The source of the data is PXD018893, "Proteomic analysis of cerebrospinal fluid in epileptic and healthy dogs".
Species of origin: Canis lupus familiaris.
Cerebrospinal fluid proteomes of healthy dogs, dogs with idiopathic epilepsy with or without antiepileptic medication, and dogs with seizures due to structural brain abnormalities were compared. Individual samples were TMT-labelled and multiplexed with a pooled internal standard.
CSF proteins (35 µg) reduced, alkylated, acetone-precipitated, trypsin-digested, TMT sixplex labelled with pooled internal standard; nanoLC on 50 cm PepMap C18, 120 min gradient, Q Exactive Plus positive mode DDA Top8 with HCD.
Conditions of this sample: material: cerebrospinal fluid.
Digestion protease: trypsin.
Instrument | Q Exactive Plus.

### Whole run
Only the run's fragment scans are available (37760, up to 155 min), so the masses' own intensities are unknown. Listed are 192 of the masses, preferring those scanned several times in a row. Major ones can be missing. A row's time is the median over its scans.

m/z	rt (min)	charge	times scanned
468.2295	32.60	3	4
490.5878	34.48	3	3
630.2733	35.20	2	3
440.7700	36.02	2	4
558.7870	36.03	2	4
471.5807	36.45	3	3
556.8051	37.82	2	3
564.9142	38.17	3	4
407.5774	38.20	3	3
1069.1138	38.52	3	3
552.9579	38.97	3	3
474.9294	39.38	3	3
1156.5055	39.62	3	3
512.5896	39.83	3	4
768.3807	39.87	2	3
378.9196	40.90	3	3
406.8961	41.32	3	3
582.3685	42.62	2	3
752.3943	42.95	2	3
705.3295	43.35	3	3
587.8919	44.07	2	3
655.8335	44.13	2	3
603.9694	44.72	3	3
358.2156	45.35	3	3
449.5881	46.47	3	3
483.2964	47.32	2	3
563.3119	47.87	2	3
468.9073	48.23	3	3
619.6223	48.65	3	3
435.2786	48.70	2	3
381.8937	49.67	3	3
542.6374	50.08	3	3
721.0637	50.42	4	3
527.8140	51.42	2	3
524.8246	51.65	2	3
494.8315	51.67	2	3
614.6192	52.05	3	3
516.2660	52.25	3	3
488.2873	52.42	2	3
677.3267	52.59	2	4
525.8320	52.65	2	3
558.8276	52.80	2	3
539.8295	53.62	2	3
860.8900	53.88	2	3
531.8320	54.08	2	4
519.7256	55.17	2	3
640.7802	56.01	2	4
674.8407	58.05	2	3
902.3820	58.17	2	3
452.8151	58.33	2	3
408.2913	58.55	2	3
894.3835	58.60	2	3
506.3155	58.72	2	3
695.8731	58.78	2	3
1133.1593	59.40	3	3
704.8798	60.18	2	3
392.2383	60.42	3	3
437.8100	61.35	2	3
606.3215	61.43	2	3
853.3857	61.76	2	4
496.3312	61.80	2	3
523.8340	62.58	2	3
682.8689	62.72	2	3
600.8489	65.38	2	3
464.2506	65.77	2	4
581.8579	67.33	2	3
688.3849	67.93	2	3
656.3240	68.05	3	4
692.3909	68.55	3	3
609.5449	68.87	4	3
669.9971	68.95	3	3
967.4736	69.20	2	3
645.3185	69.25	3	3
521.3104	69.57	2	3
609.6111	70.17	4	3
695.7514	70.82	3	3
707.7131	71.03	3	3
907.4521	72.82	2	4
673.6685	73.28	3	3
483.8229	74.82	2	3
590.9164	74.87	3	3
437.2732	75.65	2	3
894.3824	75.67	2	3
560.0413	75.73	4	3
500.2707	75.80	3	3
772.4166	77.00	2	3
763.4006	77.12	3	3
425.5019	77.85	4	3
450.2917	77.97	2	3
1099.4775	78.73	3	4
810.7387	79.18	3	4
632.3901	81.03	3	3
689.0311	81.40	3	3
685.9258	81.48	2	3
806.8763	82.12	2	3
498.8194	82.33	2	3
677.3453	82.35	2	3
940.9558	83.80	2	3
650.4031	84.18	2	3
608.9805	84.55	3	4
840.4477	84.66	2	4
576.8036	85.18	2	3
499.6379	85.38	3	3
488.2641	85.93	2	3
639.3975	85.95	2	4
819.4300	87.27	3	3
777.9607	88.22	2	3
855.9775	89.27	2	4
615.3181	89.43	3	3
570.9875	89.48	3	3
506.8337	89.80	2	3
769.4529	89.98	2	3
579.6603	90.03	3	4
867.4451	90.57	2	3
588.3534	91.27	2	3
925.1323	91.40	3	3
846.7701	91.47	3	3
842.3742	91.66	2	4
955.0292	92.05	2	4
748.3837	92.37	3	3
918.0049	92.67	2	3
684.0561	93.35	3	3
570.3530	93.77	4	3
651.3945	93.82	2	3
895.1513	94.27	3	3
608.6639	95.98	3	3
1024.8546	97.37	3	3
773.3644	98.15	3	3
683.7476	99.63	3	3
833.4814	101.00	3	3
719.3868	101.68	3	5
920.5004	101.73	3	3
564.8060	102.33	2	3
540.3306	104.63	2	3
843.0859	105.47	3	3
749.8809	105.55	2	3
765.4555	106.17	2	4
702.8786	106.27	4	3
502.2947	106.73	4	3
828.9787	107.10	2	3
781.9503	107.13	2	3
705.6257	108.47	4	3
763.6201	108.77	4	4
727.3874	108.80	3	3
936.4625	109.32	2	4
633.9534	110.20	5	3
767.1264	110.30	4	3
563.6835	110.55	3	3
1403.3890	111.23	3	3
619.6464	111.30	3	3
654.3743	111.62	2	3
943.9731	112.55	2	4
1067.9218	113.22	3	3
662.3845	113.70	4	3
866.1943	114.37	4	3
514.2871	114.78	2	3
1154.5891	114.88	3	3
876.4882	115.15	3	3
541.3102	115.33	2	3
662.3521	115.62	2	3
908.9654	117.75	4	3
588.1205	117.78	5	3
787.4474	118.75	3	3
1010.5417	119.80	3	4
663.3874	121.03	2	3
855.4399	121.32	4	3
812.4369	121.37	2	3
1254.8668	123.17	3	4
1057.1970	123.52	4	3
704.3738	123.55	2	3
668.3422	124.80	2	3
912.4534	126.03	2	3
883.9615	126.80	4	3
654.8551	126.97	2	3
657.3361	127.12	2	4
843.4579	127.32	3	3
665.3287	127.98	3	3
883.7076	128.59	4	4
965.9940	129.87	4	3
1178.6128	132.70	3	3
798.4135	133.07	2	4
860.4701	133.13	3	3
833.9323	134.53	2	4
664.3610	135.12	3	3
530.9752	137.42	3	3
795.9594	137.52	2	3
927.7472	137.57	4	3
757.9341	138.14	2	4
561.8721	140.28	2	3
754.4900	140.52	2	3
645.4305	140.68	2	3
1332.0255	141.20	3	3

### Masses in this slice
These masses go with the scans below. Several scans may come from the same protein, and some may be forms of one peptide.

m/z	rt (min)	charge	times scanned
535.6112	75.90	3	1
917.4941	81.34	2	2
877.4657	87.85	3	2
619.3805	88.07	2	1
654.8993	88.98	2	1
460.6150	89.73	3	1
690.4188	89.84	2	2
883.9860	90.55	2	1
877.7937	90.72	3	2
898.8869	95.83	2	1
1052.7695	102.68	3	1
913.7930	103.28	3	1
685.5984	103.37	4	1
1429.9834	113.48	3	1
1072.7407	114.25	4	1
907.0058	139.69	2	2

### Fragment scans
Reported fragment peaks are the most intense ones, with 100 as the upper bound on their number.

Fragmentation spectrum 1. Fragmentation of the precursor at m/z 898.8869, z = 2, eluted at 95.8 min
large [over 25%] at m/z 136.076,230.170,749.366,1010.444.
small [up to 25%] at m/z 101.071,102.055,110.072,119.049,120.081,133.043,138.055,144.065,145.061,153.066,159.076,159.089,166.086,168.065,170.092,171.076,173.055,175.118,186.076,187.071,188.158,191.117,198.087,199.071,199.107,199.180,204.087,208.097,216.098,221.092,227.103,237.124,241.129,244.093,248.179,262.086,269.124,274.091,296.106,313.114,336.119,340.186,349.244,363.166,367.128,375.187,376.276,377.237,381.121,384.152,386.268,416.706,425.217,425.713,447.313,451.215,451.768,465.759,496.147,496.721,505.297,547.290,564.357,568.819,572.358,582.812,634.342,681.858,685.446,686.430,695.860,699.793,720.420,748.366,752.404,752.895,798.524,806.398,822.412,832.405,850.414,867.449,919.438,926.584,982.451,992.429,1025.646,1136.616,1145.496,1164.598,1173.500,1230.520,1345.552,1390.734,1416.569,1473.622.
Rank 1: (+229.16)-FQEDTC(+57.02)YGDAGSAF [99%]
Source protein: Haptoglobin (HP, P19006)
Annotated peaks: y1 = 166.086 | y2 = 237.124 | b1 = 377.237 | b2 = 505.297 | b3 = 634.342 | b4 = 749.366 | b5 = 850.414 | b6 = 1010.444 | b7 = 1173.500 | b8 = 1230.520 | b9 = 1345.552 | b10 = 1416.569 | b11 = 1473.622 | y4-H2O = 363.166 | b5-H2O = 832.405 | b6-H2O = 992.429 | a1 = 349.244 | a6 = 982.451 | int(GS) = 145.061 | int(SA) = 159.076 | int(GD) = 173.055 | int(DA) = 187.071 | int(AGS-H2O) = 198.087 | int(AGS) = 216.098 | int(YG) = 221.092 | int(GDA) = 244.093 | int(TC(+57.02)) = 262.086 | int(YGD) = 336.119 | int(C(+57.02)YG) = 381.121 | int(C(+57.02)YGD) = 496.147 | immonium Q = 101.071 | immonium E = 102.055 | immonium F = 120.081 | immonium C(cam) = 133.043 | immonium Y = 136.076 | whole tag = 230.170

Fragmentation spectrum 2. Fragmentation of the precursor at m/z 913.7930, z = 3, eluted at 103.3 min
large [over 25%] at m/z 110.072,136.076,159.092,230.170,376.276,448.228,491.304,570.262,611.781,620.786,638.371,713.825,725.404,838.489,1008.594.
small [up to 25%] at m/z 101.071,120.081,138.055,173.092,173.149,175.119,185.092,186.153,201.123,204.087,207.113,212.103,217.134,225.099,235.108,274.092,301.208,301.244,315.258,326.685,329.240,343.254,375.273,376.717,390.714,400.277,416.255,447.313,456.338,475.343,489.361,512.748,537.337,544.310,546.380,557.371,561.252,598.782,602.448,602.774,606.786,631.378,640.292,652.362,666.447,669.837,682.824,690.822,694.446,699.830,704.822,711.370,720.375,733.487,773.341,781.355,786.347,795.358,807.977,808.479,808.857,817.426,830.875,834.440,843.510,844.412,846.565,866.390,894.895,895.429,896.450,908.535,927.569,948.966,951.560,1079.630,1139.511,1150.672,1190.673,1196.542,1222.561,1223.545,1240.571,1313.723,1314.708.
Rank 1: (+229.16)-AVHDQDEDTWYAAGILSFDK(+229.16) [99%]
Source protein: Haptoglobin (HP, P19006)
Annotated peaks: y1 = 376.276 | y2 = 491.304 | y3 = 638.371 | y4 = 725.404 | y5 = 838.489 | y7 = 1008.594 | y8 = 1079.630 | y9 = 1150.672 | y10 = 1313.723 | b1 = 301.208 | b2 = 400.277 | b3 = 537.337 | b4 = 652.362 | b4++ = 326.685 | b5++ = 390.714 | b6++ = 448.228 | b7++ = 512.748 | b8 = 1139.511 | b8++ = 570.262 | b9 = 1240.571 | b9++ = 620.786 | b10++ = 713.825 | b11++ = 795.358 | b12++ = 830.875 | b13++ = 866.390 | b8-H2O++ = 561.252 | b9-H2O = 1222.561 | b9-NH3 = 1223.545 | b9-H2O++ = 611.781 | b10-H2O++ = 704.822 | b11-H2O++ = 786.347 | int(LS) = 201.123 | int(YA-CO) = 207.113 | int(YA) = 235.108 | immonium Q = 101.071 | immonium H = 110.072 | immonium F = 120.081 | immonium Y = 136.076 | immonium W = 159.092 | whole tag = 230.170

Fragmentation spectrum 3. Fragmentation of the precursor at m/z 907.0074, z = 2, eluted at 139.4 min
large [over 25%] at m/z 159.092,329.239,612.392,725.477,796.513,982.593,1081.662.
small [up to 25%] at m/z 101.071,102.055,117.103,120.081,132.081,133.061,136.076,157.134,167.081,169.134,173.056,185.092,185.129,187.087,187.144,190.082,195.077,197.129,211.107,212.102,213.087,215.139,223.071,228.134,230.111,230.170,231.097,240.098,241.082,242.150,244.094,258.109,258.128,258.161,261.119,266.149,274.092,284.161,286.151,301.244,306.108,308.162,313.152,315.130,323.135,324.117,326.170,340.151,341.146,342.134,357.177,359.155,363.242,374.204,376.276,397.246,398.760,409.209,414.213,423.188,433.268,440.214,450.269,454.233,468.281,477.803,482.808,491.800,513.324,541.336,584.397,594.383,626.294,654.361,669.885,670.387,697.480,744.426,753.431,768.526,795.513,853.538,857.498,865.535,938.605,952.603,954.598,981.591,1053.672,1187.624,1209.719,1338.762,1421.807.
Rank 1: (+229.16)-VPSVLAWVQETIAGN [99%]
Source protein: Haptoglobin (HP, P19006)
Annotated peaks: y1 = 133.061 | y2 = 190.082 | y3 = 261.119 | y4 = 374.204 | b1 = 329.239 | b3 = 513.324 | b4 = 612.392 | b5 = 725.477 | b6 = 796.513 | b7 = 982.593 | b8 = 1081.662 | b9 = 1209.719 | b10 = 1338.762 | y2-NH3 = 173.056 | y3-NH3 = 244.094 | y4-NH3 = 357.177 | b4-H2O = 594.383 | b11-H2O = 1421.807 | a1 = 301.244 | a4 = 584.397 | a5 = 697.480 | a7 = 954.598 | a8 = 1053.672 | int(LA-CO) = 157.134 | int(PS-H2O) = 167.081 | int(PS) = 185.092 | int(LA) = 185.129 | int(TI-CO) = 187.144 | int(TI-H2O) = 197.129 | int(ET-H2O) = 213.087 | int(TI) = 215.139 | int(VQ) = 228.134 | int(ET) = 231.097 | int(QE-H2O) = 240.098 | int(IAG) = 242.150 | int(QE) = 258.109 | int(PSV-H2O) = 266.149 | int(PSV) = 284.161 | int(QET-H2O) = 341.146 | int(QET) = 359.155 | int(PSVL) = 397.246 | int(WVQ) = 414.213 | int(PSVLA) = 468.281 | int(PSVLAW) = 654.361 | immonium Q = 101.071 | immonium E = 102.055 | immonium W = 159.092 | whole tag = 230.170

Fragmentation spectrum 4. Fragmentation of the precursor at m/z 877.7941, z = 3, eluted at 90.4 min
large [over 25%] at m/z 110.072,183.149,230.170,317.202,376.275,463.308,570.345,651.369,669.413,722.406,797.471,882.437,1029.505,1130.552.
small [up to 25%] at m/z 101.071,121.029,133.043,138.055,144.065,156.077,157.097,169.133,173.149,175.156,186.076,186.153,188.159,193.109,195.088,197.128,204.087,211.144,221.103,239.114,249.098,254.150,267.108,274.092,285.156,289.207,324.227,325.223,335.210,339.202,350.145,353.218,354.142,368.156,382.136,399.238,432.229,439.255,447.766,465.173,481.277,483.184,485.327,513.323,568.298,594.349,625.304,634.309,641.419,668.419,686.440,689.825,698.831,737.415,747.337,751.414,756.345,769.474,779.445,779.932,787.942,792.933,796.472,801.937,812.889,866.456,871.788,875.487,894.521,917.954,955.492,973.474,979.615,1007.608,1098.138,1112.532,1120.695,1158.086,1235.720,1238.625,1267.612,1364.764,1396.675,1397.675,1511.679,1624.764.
Rank 1: (+229.16)-SPVGVQPILN(+0.98)EHTFC(+57.02)AGMSK(+229.16) [99%]
Source protein: Haptoglobin (HP, P19006)
Annotated peaks: y1 = 376.275 | y2 = 463.308 | y3 = 594.349 | y4 = 651.369 | y5 = 722.406 | y6 = 882.437 | y7 = 1029.505 | y8 = 1130.552 | y9 = 1267.612 | y9++ = 634.309 | y10++ = 698.831 | y11 = 1511.679 | y11++ = 756.345 | y12 = 1624.764 | y12++ = 812.889 | y14++ = 917.954 | y19++ = 1158.086 | b1 = 317.202 | b3 = 513.323 | b4 = 570.345 | b5 = 669.413 | b6 = 797.471 | b7 = 894.521 | b8 = 1007.608 | b9 = 1120.695 | b10 = 1235.720 | b11 = 1364.764 | b12++ = 751.414 | b13++ = 801.937 | b15++ = 955.492 | y8-H2O = 1112.532 | y9-H2O++ = 625.304 | y10-H2O++ = 689.825 | y11-H2O++ = 747.337 | y15-NH3++ = 973.474 | b13-H2O++ = 792.933 | a1 = 289.207 | a3 = 485.327 | a5 = 641.419 | a6 = 769.474 | a8 = 979.615 | parent-H2O+++ = 871.788 | int(VG) = 157.097 | int(PV-CO) = 169.133 | int(PI-CO) = 183.149 | int(PV) = 197.128 | int(PI) = 211.144 | int(HT-H2O) = 221.103 | int(HT) = 239.114 | int(EH-H2O) = 249.098 | int(PVG) = 254.150 | int(EH) = 267.108 | int(GVQ) = 285.156 | int(PIL) = 324.227 | int(QPI) = 339.202 | int(EHT-H2O) = 350.145 | int(PVGV) = 353.218 | int(EHT) = 368.156 | int(N(+0.98)EH) = 382.136 | int(PILN(+0.98)) = 439.255 | int(PVGVQ) = 481.277 | int(N(+0.98)EHT) = 483.184 | int(PILN(+0.98)E) = 568.298 | immonium Q = 101.071 | immonium H = 110.072 | immonium C(cam) = 133.043 | whole tag = 230.170

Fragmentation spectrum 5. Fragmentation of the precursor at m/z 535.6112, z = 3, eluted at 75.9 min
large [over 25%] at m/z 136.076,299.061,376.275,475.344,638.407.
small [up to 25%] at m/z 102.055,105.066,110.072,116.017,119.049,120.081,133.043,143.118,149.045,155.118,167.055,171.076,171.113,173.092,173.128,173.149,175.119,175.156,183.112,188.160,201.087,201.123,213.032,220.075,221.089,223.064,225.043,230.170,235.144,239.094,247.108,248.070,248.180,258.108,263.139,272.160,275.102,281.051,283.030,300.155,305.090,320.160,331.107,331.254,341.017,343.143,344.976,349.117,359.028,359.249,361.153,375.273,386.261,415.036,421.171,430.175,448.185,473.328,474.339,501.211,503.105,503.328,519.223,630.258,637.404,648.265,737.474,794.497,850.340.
Rank 1: SC(+57.02)TVAEYGVYVK(+229.16) [99%]
Source protein: Haptoglobin (HP, P19006)
Annotated peaks: y1 = 376.275 | y2 = 475.344 | y3 = 638.407 | y4 = 737.474 | y5 = 794.497 | b2 = 248.070 | b3 = 349.117 | b4 = 448.185 | b5 = 519.223 | b6 = 648.265 | y1-NH3 = 359.249 | b3-H2O = 331.107 | b4-H2O = 430.175 | b5-H2O = 501.211 | b6-H2O = 630.258 | b8-H2O = 850.340 | a2 = 220.075 | int(VA-CO) = 143.118 | int(VA) = 171.113 | int(AE-CO) = 173.092 | int(TV-CO) = 173.128 | int(TV-H2O) = 183.112 | int(AE) = 201.087 | int(TV) = 201.123 | int(VY-CO) = 235.144 | int(VY) = 263.139 | int(TVA) = 272.160 | int(VAE) = 300.155 | int(YGV) = 320.160 | int(C(+57.02)TV-H2O) = 343.143 | int(C(+57.02)TV) = 361.153 | int(AEYG) = 421.171 | immonium E = 102.055 | immonium C(cam) = 133.043 | immonium Y = 136.076 | whole tag = 230.170

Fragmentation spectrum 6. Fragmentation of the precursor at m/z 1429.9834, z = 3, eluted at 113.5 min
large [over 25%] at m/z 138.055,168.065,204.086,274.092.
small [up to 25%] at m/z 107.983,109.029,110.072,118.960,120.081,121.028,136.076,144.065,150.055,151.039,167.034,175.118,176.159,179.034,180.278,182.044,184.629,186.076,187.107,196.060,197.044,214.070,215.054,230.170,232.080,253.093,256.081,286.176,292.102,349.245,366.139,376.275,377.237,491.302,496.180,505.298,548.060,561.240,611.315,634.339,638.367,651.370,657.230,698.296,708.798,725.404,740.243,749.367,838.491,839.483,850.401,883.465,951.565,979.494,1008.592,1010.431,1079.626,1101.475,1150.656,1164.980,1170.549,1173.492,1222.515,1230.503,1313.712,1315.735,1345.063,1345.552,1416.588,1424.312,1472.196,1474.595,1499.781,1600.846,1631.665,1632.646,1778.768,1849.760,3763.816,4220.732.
Relative to scan 2, the neutral mass is about 1548.57 Da heavier. The peaks in common include that scan's y2, y3, y4, y5, y7, y8, y9 and y10. Moved by the same mass, divided by the ion's charge: that scan's b1 to 1849.760 (b15 here), b6++ to 1222.515 (b20++ here).
Rank 1: (+229.16)-FQEDTC(+57.02)YGDAGSAFAVHDQDEDTWYAAGILSFDK(+229.16) [99%]
Source protein: Haptoglobin (HP, P19006)
Annotated peaks: y1 = 376.275 | y2 = 491.302 | y3 = 638.367 | y4 = 725.404 | y5 = 838.491 | y6 = 951.565 | y7 = 1008.592 | y8 = 1079.626 | y9 = 1150.656 | y10 = 1313.712 | y11 = 1499.781 | y12 = 1600.846 | y18++ = 1170.549 | y25++ = 1472.196 | b1 = 377.237 | b2 = 505.298 | b3 = 634.339 | b4 = 749.367 | b5 = 850.401 | b6 = 1010.431 | b7 = 1173.492 | b9 = 1345.552 | b10 = 1416.588 | b13 = 1631.665 | b14 = 1778.768 | b15 = 1849.760 | b20++ = 1222.515 | a1 = 349.245 | parent-NH3+++ = 1424.312 | int(HDQD) = 496.180 | immonium H = 110.072 | immonium F = 120.081 | immonium Y = 136.076 | whole tag = 230.170

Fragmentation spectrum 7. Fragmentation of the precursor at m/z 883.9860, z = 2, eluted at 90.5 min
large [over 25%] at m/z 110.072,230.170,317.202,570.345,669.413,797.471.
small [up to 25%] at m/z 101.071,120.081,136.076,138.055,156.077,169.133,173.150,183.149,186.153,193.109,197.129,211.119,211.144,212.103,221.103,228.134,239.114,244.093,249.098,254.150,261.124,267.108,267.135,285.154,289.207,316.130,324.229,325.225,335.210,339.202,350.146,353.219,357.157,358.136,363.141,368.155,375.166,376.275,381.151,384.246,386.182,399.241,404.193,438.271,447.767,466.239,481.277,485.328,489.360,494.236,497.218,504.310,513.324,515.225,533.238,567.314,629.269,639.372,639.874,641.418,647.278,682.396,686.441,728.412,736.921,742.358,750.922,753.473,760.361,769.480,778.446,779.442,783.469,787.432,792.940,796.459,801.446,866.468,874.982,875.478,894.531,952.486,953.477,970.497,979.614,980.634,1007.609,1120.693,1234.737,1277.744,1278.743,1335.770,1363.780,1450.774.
Relative to scan 4, the neutral mass is about 864.40 Da lighter. Shared peaks include that scan's b1, b3, b4, b5, b6, b7, b8 and b9. Moved by the same mass: scan 4's y11 to 647.278 (y5 here), y12 to 760.361 (y6 here).
Rank 1: (+229.16)-SPVGVQPILNEHTF [99%]
Source protein: Haptoglobin (HP, P19006)
Annotated peaks: y2 = 267.135 | y3 = 404.193 | y4 = 533.238 | y5 = 647.278 | y6 = 760.361 | y8 = 970.497 | y13 = 1450.774 | b1 = 317.202 | b3 = 513.324 | b4 = 570.345 | b5 = 669.413 | b6 = 797.471 | b7 = 894.531 | b8 = 1007.609 | b9 = 1120.693 | b10 = 1234.737 | b11 = 1363.780 | b12++ = 750.922 | b13++ = 801.446 | y3-H2O = 386.182 | y4-H2O = 515.225 | y5-H2O = 629.269 | y6-H2O = 742.358 | y8-H2O = 952.486 | y8-NH3 = 953.477 | b13-NH3++ = 792.940 | a1 = 289.207 | a3 = 485.328 | a5 = 641.418 | a6 = 769.480 | a8 = 979.614 | parent-H2O++ = 874.982 | parent-NH3++ = 875.478 | int(PV-CO) = 169.133 | int(PI-CO) = 183.149 | int(PV) = 197.129 | int(HT-CO) = 211.119 | int(PI) = 211.144 | int(HT-H2O) = 221.103 | int(VQ) = 228.134 | int(HT) = 239.114 | int(NE) = 244.093 | int(EH-H2O) = 249.098 | int(PVG) = 254.150 | int(EH) = 267.108 | int(GVQ) = 285.154 | int(PIL) = 324.229 | int(QPI) = 339.202 | int(EHT-H2O) = 350.146 | int(PVGV) = 353.219 | int(NEH-H2O) = 363.141 | int(EHT) = 368.155 | int(NEH) = 381.151 | int(VQPI) = 438.271 | int(PVGVQ) = 481.277 | int(LNEH) = 494.236 | int(PILNE) = 567.314 | immonium Q = 101.071 | immonium H = 110.072 | immonium F = 120.081 | whole tag = 230.170

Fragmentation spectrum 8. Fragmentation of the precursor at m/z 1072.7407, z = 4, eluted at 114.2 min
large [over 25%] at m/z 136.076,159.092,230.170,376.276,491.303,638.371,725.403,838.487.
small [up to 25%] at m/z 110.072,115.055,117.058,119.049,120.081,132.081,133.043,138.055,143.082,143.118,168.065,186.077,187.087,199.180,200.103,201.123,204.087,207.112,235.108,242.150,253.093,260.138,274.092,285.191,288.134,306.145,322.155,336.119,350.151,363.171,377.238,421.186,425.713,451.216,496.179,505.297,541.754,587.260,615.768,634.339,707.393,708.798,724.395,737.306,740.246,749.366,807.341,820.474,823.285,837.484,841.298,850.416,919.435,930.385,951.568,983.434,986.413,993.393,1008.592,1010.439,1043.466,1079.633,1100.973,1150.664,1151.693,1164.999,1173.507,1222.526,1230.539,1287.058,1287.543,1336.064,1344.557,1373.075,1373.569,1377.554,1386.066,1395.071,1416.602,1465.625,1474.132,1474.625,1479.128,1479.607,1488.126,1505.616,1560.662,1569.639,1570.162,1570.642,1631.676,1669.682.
Same neutral mass as scan 6, in a different charge state. Recurring here: scan 6's y2, y3, y4, y5, y6, y7, y8 and y9.
Rank 1: (+229.16)-FQEDTC(+57.02)YGDAGSAFAVHDQDEDTWYAAGILSFDK(+229.16) [99%]
Source protein: Haptoglobin (HP, P19006)
Annotated peaks: y1 = 376.276 | y2 = 491.303 | y3 = 638.371 | y4 = 725.403 | y5 = 838.487 | y6 = 951.568 | y7 = 1008.592 | y8 = 1079.633 | y9 = 1150.664 | b1 = 377.238 | b2 = 505.297 | b3 = 634.339 | b4 = 749.366 | b5 = 850.416 | b6 = 1010.439 | b7 = 1173.507 | b8 = 1230.539 | b10 = 1416.602 | b12 = 1560.662 | b13 = 1631.676 | b17++ = 1043.466 | b18++ = 1100.973 | b19++ = 1164.999 | b20++ = 1222.526 | b21++ = 1287.058 | b22++ = 1344.557 | b23++ = 1395.071 | b24++ = 1488.126 | b25++ = 1569.639 | y4-H2O = 707.393 | y5-H2O = 820.474 | b23-H2O++ = 1386.066 | b24-H2O++ = 1479.128 | b24-NH3++ = 1479.607 | int(AA) = 143.082 | int(AAG) = 200.103 | int(LS) = 201.123 | int(YA-CO) = 207.112 | int(YA) = 235.108 | int(AGI) = 242.150 | int(HD) = 253.093 | int(TW-CO) = 260.138 | int(TW) = 288.134 | int(SAF) = 306.145 | int(WY-CO) = 322.155 | int(YGD) = 336.119 | int(WY) = 350.151 | int(WYA) = 421.186 | int(HDQD) = 496.179 | immonium H = 110.072 | immonium F = 120.081 | immonium C(cam) = 133.043 | immonium Y = 136.076 | immonium W = 159.092 | whole tag = 230.170

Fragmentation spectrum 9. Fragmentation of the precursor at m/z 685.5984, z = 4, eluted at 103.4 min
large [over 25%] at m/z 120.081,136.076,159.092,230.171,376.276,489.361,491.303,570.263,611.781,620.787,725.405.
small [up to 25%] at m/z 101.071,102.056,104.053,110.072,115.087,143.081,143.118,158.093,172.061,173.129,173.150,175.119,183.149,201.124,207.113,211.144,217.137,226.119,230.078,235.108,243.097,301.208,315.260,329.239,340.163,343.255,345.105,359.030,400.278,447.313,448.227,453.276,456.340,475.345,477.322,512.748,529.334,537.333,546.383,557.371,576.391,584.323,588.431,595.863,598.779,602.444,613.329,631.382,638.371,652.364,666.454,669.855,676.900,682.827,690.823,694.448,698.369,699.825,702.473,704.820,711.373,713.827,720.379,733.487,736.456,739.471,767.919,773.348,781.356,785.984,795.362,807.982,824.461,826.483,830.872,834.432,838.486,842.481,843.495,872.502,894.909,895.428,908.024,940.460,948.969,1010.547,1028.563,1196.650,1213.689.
The same neutral mass as scan 2, at another charge and at about the same time. Shared peaks include that scan's b10++, b11++, b12++, y1, y2, y3, y4 and y5.
Rank 1: (+229.16)-AVHDQDEDTWYAAGILSFDK(+229.16) [99%]
Source protein: Haptoglobin (HP, P19006)
Annotated peaks: y1 = 376.276 | y2 = 491.303 | y3 = 638.371 | y4 = 725.405 | y5 = 838.486 | b1 = 301.208 | b2 = 400.278 | b3 = 537.333 | b4 = 652.364 | b6++ = 448.227 | b7++ = 512.748 | b8++ = 570.263 | b9++ = 620.787 | b10++ = 713.827 | b11++ = 795.362 | b12++ = 830.872 | b14++ = 894.909 | b9-H2O++ = 611.781 | b10-H2O++ = 704.820 | int(AA-CO) = 115.087 | int(AA) = 143.081 | int(LS-CO) = 173.129 | int(LS) = 201.124 | int(YA-CO) = 207.113 | int(YA) = 235.108 | immonium Q = 101.071 | immonium E = 102.056 | immonium H = 110.072 | immonium F = 120.081 | immonium Y = 136.076 | immonium W = 159.092 | whole tag = 230.171

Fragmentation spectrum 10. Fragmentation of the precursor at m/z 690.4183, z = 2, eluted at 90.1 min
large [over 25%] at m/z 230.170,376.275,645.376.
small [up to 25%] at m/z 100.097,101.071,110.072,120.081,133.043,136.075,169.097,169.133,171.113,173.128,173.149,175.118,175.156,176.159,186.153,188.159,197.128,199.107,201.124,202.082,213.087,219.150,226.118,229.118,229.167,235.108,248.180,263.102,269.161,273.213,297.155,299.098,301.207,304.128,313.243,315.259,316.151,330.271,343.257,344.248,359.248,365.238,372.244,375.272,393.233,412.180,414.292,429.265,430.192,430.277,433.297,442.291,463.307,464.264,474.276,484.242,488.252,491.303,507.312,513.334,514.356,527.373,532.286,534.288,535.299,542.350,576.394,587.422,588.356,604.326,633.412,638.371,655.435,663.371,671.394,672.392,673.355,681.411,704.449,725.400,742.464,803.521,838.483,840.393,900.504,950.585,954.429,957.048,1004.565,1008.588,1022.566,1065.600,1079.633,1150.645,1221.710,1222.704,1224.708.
Relative to scan 2, the neutral mass is about 1359.54 Da lighter. The peaks in common include scan 2's b1, y1, y2, y3, y4, y5, y7 and y8.
Rank 1: (+229.16)-AAGILSFDK(+229.16) [99%]
Source protein: Haptoglobin (HP, P19006)
Annotated peaks: y1 = 376.275 | y2 = 491.303 | y3 = 638.371 | y4 = 725.400 | y5 = 838.483 | y7 = 1008.588 | y8 = 1079.633 | b1 = 301.207 | b2 = 372.244 | b3 = 429.265 | b4 = 542.350 | b5 = 655.435 | b6 = 742.464 | b8 = 1004.565 | y1-NH3 = 359.248 | y2-NH3 = 474.276 | a1 = 273.213 | a2 = 344.248 | a4 = 514.356 | parent-H2O++ = 681.411 | immonium F = 120.081 | whole tag = 230.170

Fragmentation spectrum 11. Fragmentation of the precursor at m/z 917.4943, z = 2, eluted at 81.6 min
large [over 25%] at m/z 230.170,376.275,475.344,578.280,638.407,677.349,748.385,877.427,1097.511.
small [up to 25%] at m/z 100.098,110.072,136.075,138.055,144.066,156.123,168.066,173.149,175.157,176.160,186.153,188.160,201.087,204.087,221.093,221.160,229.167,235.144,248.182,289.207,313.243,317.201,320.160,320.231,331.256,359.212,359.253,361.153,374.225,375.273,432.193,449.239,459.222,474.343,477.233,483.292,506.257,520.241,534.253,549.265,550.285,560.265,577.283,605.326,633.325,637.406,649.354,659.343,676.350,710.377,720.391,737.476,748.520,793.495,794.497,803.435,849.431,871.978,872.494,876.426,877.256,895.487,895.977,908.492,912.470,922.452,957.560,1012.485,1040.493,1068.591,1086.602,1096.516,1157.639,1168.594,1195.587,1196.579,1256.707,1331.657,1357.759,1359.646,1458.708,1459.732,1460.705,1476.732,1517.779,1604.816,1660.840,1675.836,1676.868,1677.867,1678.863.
Compared with scan 5, this peptide measures about 229.16 Da heavier. Recurring here: that scan's y1, y2, y3, y4 and y5. Shifted by that mass: scan 5's b2 to 477.233, b3 to 578.280, b4 to 677.349, b5 to 748.385, b6 to 877.427.
Rank 1: (+229.16)-SC(+57.02)TVAEYGVYVK(+229.16) [99%]
Source protein: Haptoglobin (HP, P19006)
Annotated peaks: y1 = 376.275 | y2 = 475.344 | y3 = 638.407 | y4 = 737.476 | y5 = 794.497 | y6 = 957.560 | y7 = 1086.602 | y8 = 1157.639 | y9 = 1256.707 | y10 = 1357.759 | y11 = 1517.779 | b1 = 317.201 | b2 = 477.233 | b3 = 578.280 | b4 = 677.349 | b5 = 748.385 | b6 = 877.427 | b7 = 1040.493 | b8 = 1097.511 | b9 = 1196.579 | b10 = 1359.646 | b11 = 1458.708 | y1-NH3 = 359.253 | y7-H2O = 1068.591 | b2-H2O = 459.222 | b3-H2O = 560.265 | b4-H2O = 659.343 | a1 = 289.207 | a2 = 449.239 | a3 = 550.285 | a4 = 649.354 | a5 = 720.391 | a6 = 849.431 | a10 = 1331.657 | parent-H2O++ = 908.492 | int(AE) = 201.087 | int(YG) = 221.093 | int(YGV) = 320.160 | int(C(+57.02)TV) = 361.153 | int(C(+57.02)TVA) = 432.193 | immonium Y = 136.075 | whole tag = 230.170

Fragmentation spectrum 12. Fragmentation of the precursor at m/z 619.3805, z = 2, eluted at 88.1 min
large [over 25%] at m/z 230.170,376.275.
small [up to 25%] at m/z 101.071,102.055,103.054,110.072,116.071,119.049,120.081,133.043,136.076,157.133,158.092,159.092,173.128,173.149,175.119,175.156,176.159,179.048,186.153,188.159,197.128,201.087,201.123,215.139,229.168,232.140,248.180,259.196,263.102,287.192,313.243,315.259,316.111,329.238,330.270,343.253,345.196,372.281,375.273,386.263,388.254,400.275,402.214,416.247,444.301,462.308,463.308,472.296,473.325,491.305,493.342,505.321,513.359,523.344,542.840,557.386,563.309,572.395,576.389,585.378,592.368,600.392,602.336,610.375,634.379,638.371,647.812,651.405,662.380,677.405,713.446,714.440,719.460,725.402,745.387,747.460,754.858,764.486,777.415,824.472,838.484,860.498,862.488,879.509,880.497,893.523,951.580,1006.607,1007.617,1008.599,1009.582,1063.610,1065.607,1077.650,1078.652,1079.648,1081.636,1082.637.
Relative to scan 10, the neutral mass is about 142.08 Da lighter. The peaks in common include that scan's y1, y2, y3, y4 and y5. Shifted by that mass: that scan's b3 to 287.192 (b1 here), b4 to 400.275 (b2 here), b5 to 513.359 (b3 here), b6 to 600.392 (b4 here), b8 to 862.488 (b6 here).
Rank 1: (+229.16)-GILSFDK(+229.16) [99%]
Source protein: Haptoglobin (HP, P19006)
Annotated peaks: y1 = 376.275 | y2 = 491.305 | y3 = 638.371 | y4 = 725.402 | y5 = 838.484 | y6 = 951.580 | b1 = 287.192 | b2 = 400.275 | b3 = 513.359 | b4 = 600.392 | b5 = 747.460 | b6 = 862.488 | a1 = 259.196 | a2 = 372.281 | a4 = 572.395 | a5 = 719.460 | parent-H2O++ = 610.375 | immonium F = 120.081 | whole tag = 230.170

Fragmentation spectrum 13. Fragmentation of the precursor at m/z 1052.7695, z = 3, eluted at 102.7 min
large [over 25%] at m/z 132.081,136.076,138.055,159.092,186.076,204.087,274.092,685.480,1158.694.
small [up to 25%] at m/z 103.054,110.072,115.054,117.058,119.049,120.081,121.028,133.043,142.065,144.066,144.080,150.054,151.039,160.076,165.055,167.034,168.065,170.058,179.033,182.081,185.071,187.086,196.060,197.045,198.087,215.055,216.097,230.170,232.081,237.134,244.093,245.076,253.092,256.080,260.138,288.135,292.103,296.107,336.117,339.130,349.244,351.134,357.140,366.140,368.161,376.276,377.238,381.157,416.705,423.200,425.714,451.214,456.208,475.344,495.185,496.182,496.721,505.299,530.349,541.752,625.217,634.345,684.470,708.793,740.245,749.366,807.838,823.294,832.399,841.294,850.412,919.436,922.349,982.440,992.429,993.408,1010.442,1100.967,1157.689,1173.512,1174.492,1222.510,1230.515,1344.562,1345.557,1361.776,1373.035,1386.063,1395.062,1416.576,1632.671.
Compared with scan 6, this peptide measures about 1131.64 Da lighter. Shared peaks include scan 6's b3, b4, b5, b6, b7, b9, b10 and b20++.
Rank 1: (+229.16)-FQEDTC(+57.02)YGDAGSAFAVHDQDEDTWY [99%]
Source protein: Haptoglobin (HP, P19006)
Annotated peaks: y1 = 182.081 | y2 = 368.161 | b1 = 377.238 | b2 = 505.299 | b3 = 634.345 | b4 = 749.366 | b5 = 850.412 | b6 = 1010.442 | b7 = 1173.512 | b8 = 1230.515 | b9 = 1345.557 | b10 = 1416.576 | b18++ = 1100.967 | b20++ = 1222.510 | b22++ = 1344.562 | b23++ = 1395.062 | b5-H2O = 832.399 | b6-H2O = 992.429 | b6-NH3 = 993.408 | b23-H2O++ = 1386.063 | a1 = 349.244 | int(AGS-H2O) = 198.087 | int(AGS) = 216.097 | int(GDA) = 244.093 | int(YGD) = 336.117 | int(AVHD) = 423.200 | immonium H = 110.072 | immonium F = 120.081 | immonium C(cam) = 133.043 | immonium Y = 136.076 | immonium W = 159.092 | whole tag = 230.170

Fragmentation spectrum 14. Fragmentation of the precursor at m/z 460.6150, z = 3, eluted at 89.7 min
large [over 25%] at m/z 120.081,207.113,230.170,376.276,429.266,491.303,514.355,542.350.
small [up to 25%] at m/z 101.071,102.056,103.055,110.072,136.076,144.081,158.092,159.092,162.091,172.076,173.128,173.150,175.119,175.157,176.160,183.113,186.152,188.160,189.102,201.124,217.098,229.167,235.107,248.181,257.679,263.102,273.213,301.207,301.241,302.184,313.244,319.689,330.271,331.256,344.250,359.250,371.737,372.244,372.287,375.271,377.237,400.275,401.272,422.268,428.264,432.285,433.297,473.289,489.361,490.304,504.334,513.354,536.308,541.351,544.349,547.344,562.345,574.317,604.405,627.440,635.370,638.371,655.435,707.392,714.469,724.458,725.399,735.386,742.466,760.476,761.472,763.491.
The same neutral mass as scan 10, in a different charge state and at about the same time. Shared peaks include scan 10's b3, b4, b5, b6, y1, y2, y3 and y4.
Rank 1: (+229.16)-AAGILSFDK(+229.16) [99%]
Source protein: Haptoglobin (HP, P19006)
Annotated peaks: y1 = 376.276 | y2 = 491.303 | y3 = 638.371 | y3++ = 319.689 | y4 = 725.399 | b1 = 301.207 | b2 = 372.244 | b3 = 429.266 | b4 = 542.350 | b5 = 655.435 | b6 = 742.466 | y1-NH3 = 359.250 | y2-H2O = 473.289 | y4-H2O = 707.392 | b6-H2O = 724.458 | a1 = 273.213 | a2 = 344.250 | a3 = 401.272 | a4 = 514.355 | a5 = 627.440 | a6 = 714.469 | int(LS-CO) = 173.128 | int(LS-H2O) = 183.113 | int(LS) = 201.124 | int(SF-CO) = 207.113 | int(SF-H2O) = 217.098 | int(SF) = 235.107 | int(FD) = 263.102 | immonium F = 120.081 | whole tag = 230.170

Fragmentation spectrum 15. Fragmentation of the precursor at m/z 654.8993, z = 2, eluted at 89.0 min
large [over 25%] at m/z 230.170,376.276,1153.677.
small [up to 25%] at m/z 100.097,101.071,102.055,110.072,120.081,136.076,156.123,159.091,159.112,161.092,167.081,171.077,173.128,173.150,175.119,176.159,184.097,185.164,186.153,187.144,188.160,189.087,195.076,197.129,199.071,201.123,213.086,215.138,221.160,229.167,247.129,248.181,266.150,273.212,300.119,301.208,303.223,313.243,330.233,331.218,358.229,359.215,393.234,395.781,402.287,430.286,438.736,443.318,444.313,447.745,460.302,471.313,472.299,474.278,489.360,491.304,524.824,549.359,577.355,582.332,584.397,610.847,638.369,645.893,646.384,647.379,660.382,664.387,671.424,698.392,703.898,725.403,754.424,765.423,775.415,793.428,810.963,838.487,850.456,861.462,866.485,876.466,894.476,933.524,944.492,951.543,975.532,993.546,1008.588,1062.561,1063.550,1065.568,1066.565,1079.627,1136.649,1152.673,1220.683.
Relative to scan 12, the neutral mass is about 71.04 Da heavier. Recurring here: that scan's y1, y2, y3, y4 and y5. Shifted by that mass: scan 12's b1 to 358.229 (b2 here), b2 to 471.313 (b3 here), b3 to 584.397 (b4 here), b4 to 671.424 (b5 here), b6 to 933.524 (b7 here).
Rank 1: (+229.16)-AGILSFDK(+229.16) [99%]
Source protein: Haptoglobin (HP, P19006)
Annotated peaks: y1 = 376.276 | y2 = 491.304 | y3 = 638.369 | y4 = 725.403 | y5 = 838.487 | y7 = 1008.588 | b1 = 301.208 | b2 = 358.229 | b3 = 471.313 | b4 = 584.397 | b5 = 671.424 | b7 = 933.524 | y2-NH3 = 474.278 | a1 = 273.212 | a2 = 330.233 | a3 = 443.318 | parent-H2O++ = 645.893 | parent-NH3++ = 646.384 | immonium F = 120.081 | whole tag = 230.170

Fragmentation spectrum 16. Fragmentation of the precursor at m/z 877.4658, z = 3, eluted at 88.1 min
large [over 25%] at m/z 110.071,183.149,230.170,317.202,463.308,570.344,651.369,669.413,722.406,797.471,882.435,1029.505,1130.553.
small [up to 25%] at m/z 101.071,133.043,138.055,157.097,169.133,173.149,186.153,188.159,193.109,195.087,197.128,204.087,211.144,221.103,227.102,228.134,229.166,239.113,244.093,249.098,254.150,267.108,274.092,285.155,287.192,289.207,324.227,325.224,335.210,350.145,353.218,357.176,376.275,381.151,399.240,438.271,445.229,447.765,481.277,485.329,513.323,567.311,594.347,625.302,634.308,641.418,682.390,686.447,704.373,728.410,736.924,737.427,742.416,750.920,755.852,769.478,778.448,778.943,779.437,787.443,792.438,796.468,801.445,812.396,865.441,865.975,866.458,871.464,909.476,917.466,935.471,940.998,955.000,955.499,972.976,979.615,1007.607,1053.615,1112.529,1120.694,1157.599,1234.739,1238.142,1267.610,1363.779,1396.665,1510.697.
Against scan 4, the neutral mass is about 0.98 Da lighter. The peaks in common include that scan's y3, y4, y5, y6, y7, y8, y9 and y9++. Moved by the same mass, divided by the ion's charge: scan 4's b10 to 1234.739, b11 to 1363.779, b12++ to 750.920, b13++ to 801.445, b15++ to 955.000.
Rank 1: (+229.16)-SPVGVQPILNEHTFC(+57.02)AGMSK(+229.16) [99%]
Source protein: Haptoglobin (HP, P19006)
Annotated peaks: y1 = 376.275 | y2 = 463.308 | y3 = 594.347 | y4 = 651.369 | y5 = 722.406 | y6 = 882.435 | y7 = 1029.505 | y8 = 1130.553 | y9 = 1267.610 | y9++ = 634.308 | y10 = 1396.665 | y11 = 1510.697 | y11++ = 755.852 | y12++ = 812.396 | y14++ = 917.466 | y19++ = 1157.599 | b1 = 317.202 | b3 = 513.323 | b4 = 570.344 | b5 = 669.413 | b6 = 797.471 | b8 = 1007.607 | b9 = 1120.694 | b10 = 1234.739 | b11 = 1363.779 | b12++ = 750.920 | b13++ = 801.445 | b15++ = 955.000 | y9-H2O++ = 625.302 | y15-NH3++ = 972.976 | b13-H2O++ = 792.438 | b14-H2O++ = 865.975 | b14-NH3++ = 866.458 | a1 = 289.207 | a3 = 485.329 | a5 = 641.418 | a6 = 769.478 | a8 = 979.615 | parent-H2O+++ = 871.464 | int(VG) = 157.097 | int(PV-CO) = 169.133 | int(PI-CO) = 183.149 | int(PV) = 197.128 | int(PI) = 211.144 | int(HT-H2O) = 221.103 | int(VQ) = 228.134 | int(HT) = 239.113 | int(NE) = 244.093 | int(EH-H2O) = 249.098 | int(PVG) = 254.150 | int(EH) = 267.108 | int(GVQ) = 285.155 | int(PIL) = 324.227 | int(PVGV) = 353.218 | int(LNE) = 357.176 | int(NEH) = 381.151 | int(VQPI) = 438.271 | int(PVGVQ) = 481.277 | int(PILNE) = 567.311 | int(PILNEH) = 704.373 | immonium Q = 101.071 | immonium H = 110.071 | immonium C(cam) = 133.043 | whole tag = 230.170 | b15++ 13C = 955.499

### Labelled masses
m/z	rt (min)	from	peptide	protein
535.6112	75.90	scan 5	SC(+57.02)TVAEYGVYVK(+229.16)	HP
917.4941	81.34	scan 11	(+229.16)-SC(+57.02)TVAEYGVYVK(+229.16)	HP
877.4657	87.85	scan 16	(+229.16)-SPVGVQPILNEHTFC(+57.02)AGMSK(+229.16)	HP
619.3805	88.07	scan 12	(+229.16)-GILSFDK(+229.16)	HP
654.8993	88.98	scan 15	(+229.16)-AGILSFDK(+229.16)	HP
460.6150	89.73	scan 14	(+229.16)-AAGILSFDK(+229.16)	HP
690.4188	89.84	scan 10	(+229.16)-AAGILSFDK(+229.16)	HP
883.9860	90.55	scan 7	(+229.16)-SPVGVQPILNEHTF	HP
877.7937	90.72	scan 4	(+229.16)-SPVGVQPILN(+0.98)EHTFC(+57.02)AGMSK(+229.16)	HP
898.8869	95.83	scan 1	(+229.16)-FQEDTC(+57.02)YGDAGSAF	HP
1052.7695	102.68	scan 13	(+229.16)-FQEDTC(+57.02)YGDAGSAFAVHDQDEDTWY	HP
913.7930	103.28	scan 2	(+229.16)-AVHDQDEDTWYAAGILSFDK(+229.16)	HP
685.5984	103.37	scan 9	(+229.16)-AVHDQDEDTWYAAGILSFDK(+229.16)	HP
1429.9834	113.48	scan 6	(+229.16)-FQEDTC(+57.02)YGDAGSAFAVHDQDEDTWYAAGILSFDK(+229.16)	HP
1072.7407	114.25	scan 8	(+229.16)-FQEDTC(+57.02)YGDAGSAFAVHDQDEDTWYAAGILSFDK(+229.16)	HP
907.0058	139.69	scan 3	(+229.16)-VPSVLAWVQETIAGN	HP

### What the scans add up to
- Scans 1, 2, 3, 4, 5, 6, 7, 8, 9, 10, 11, 12, 13, 14, 15 and 16: 11 peptides of Haptoglobin (HP, P19006). These scans cover residues 249-329 of its 329 residues.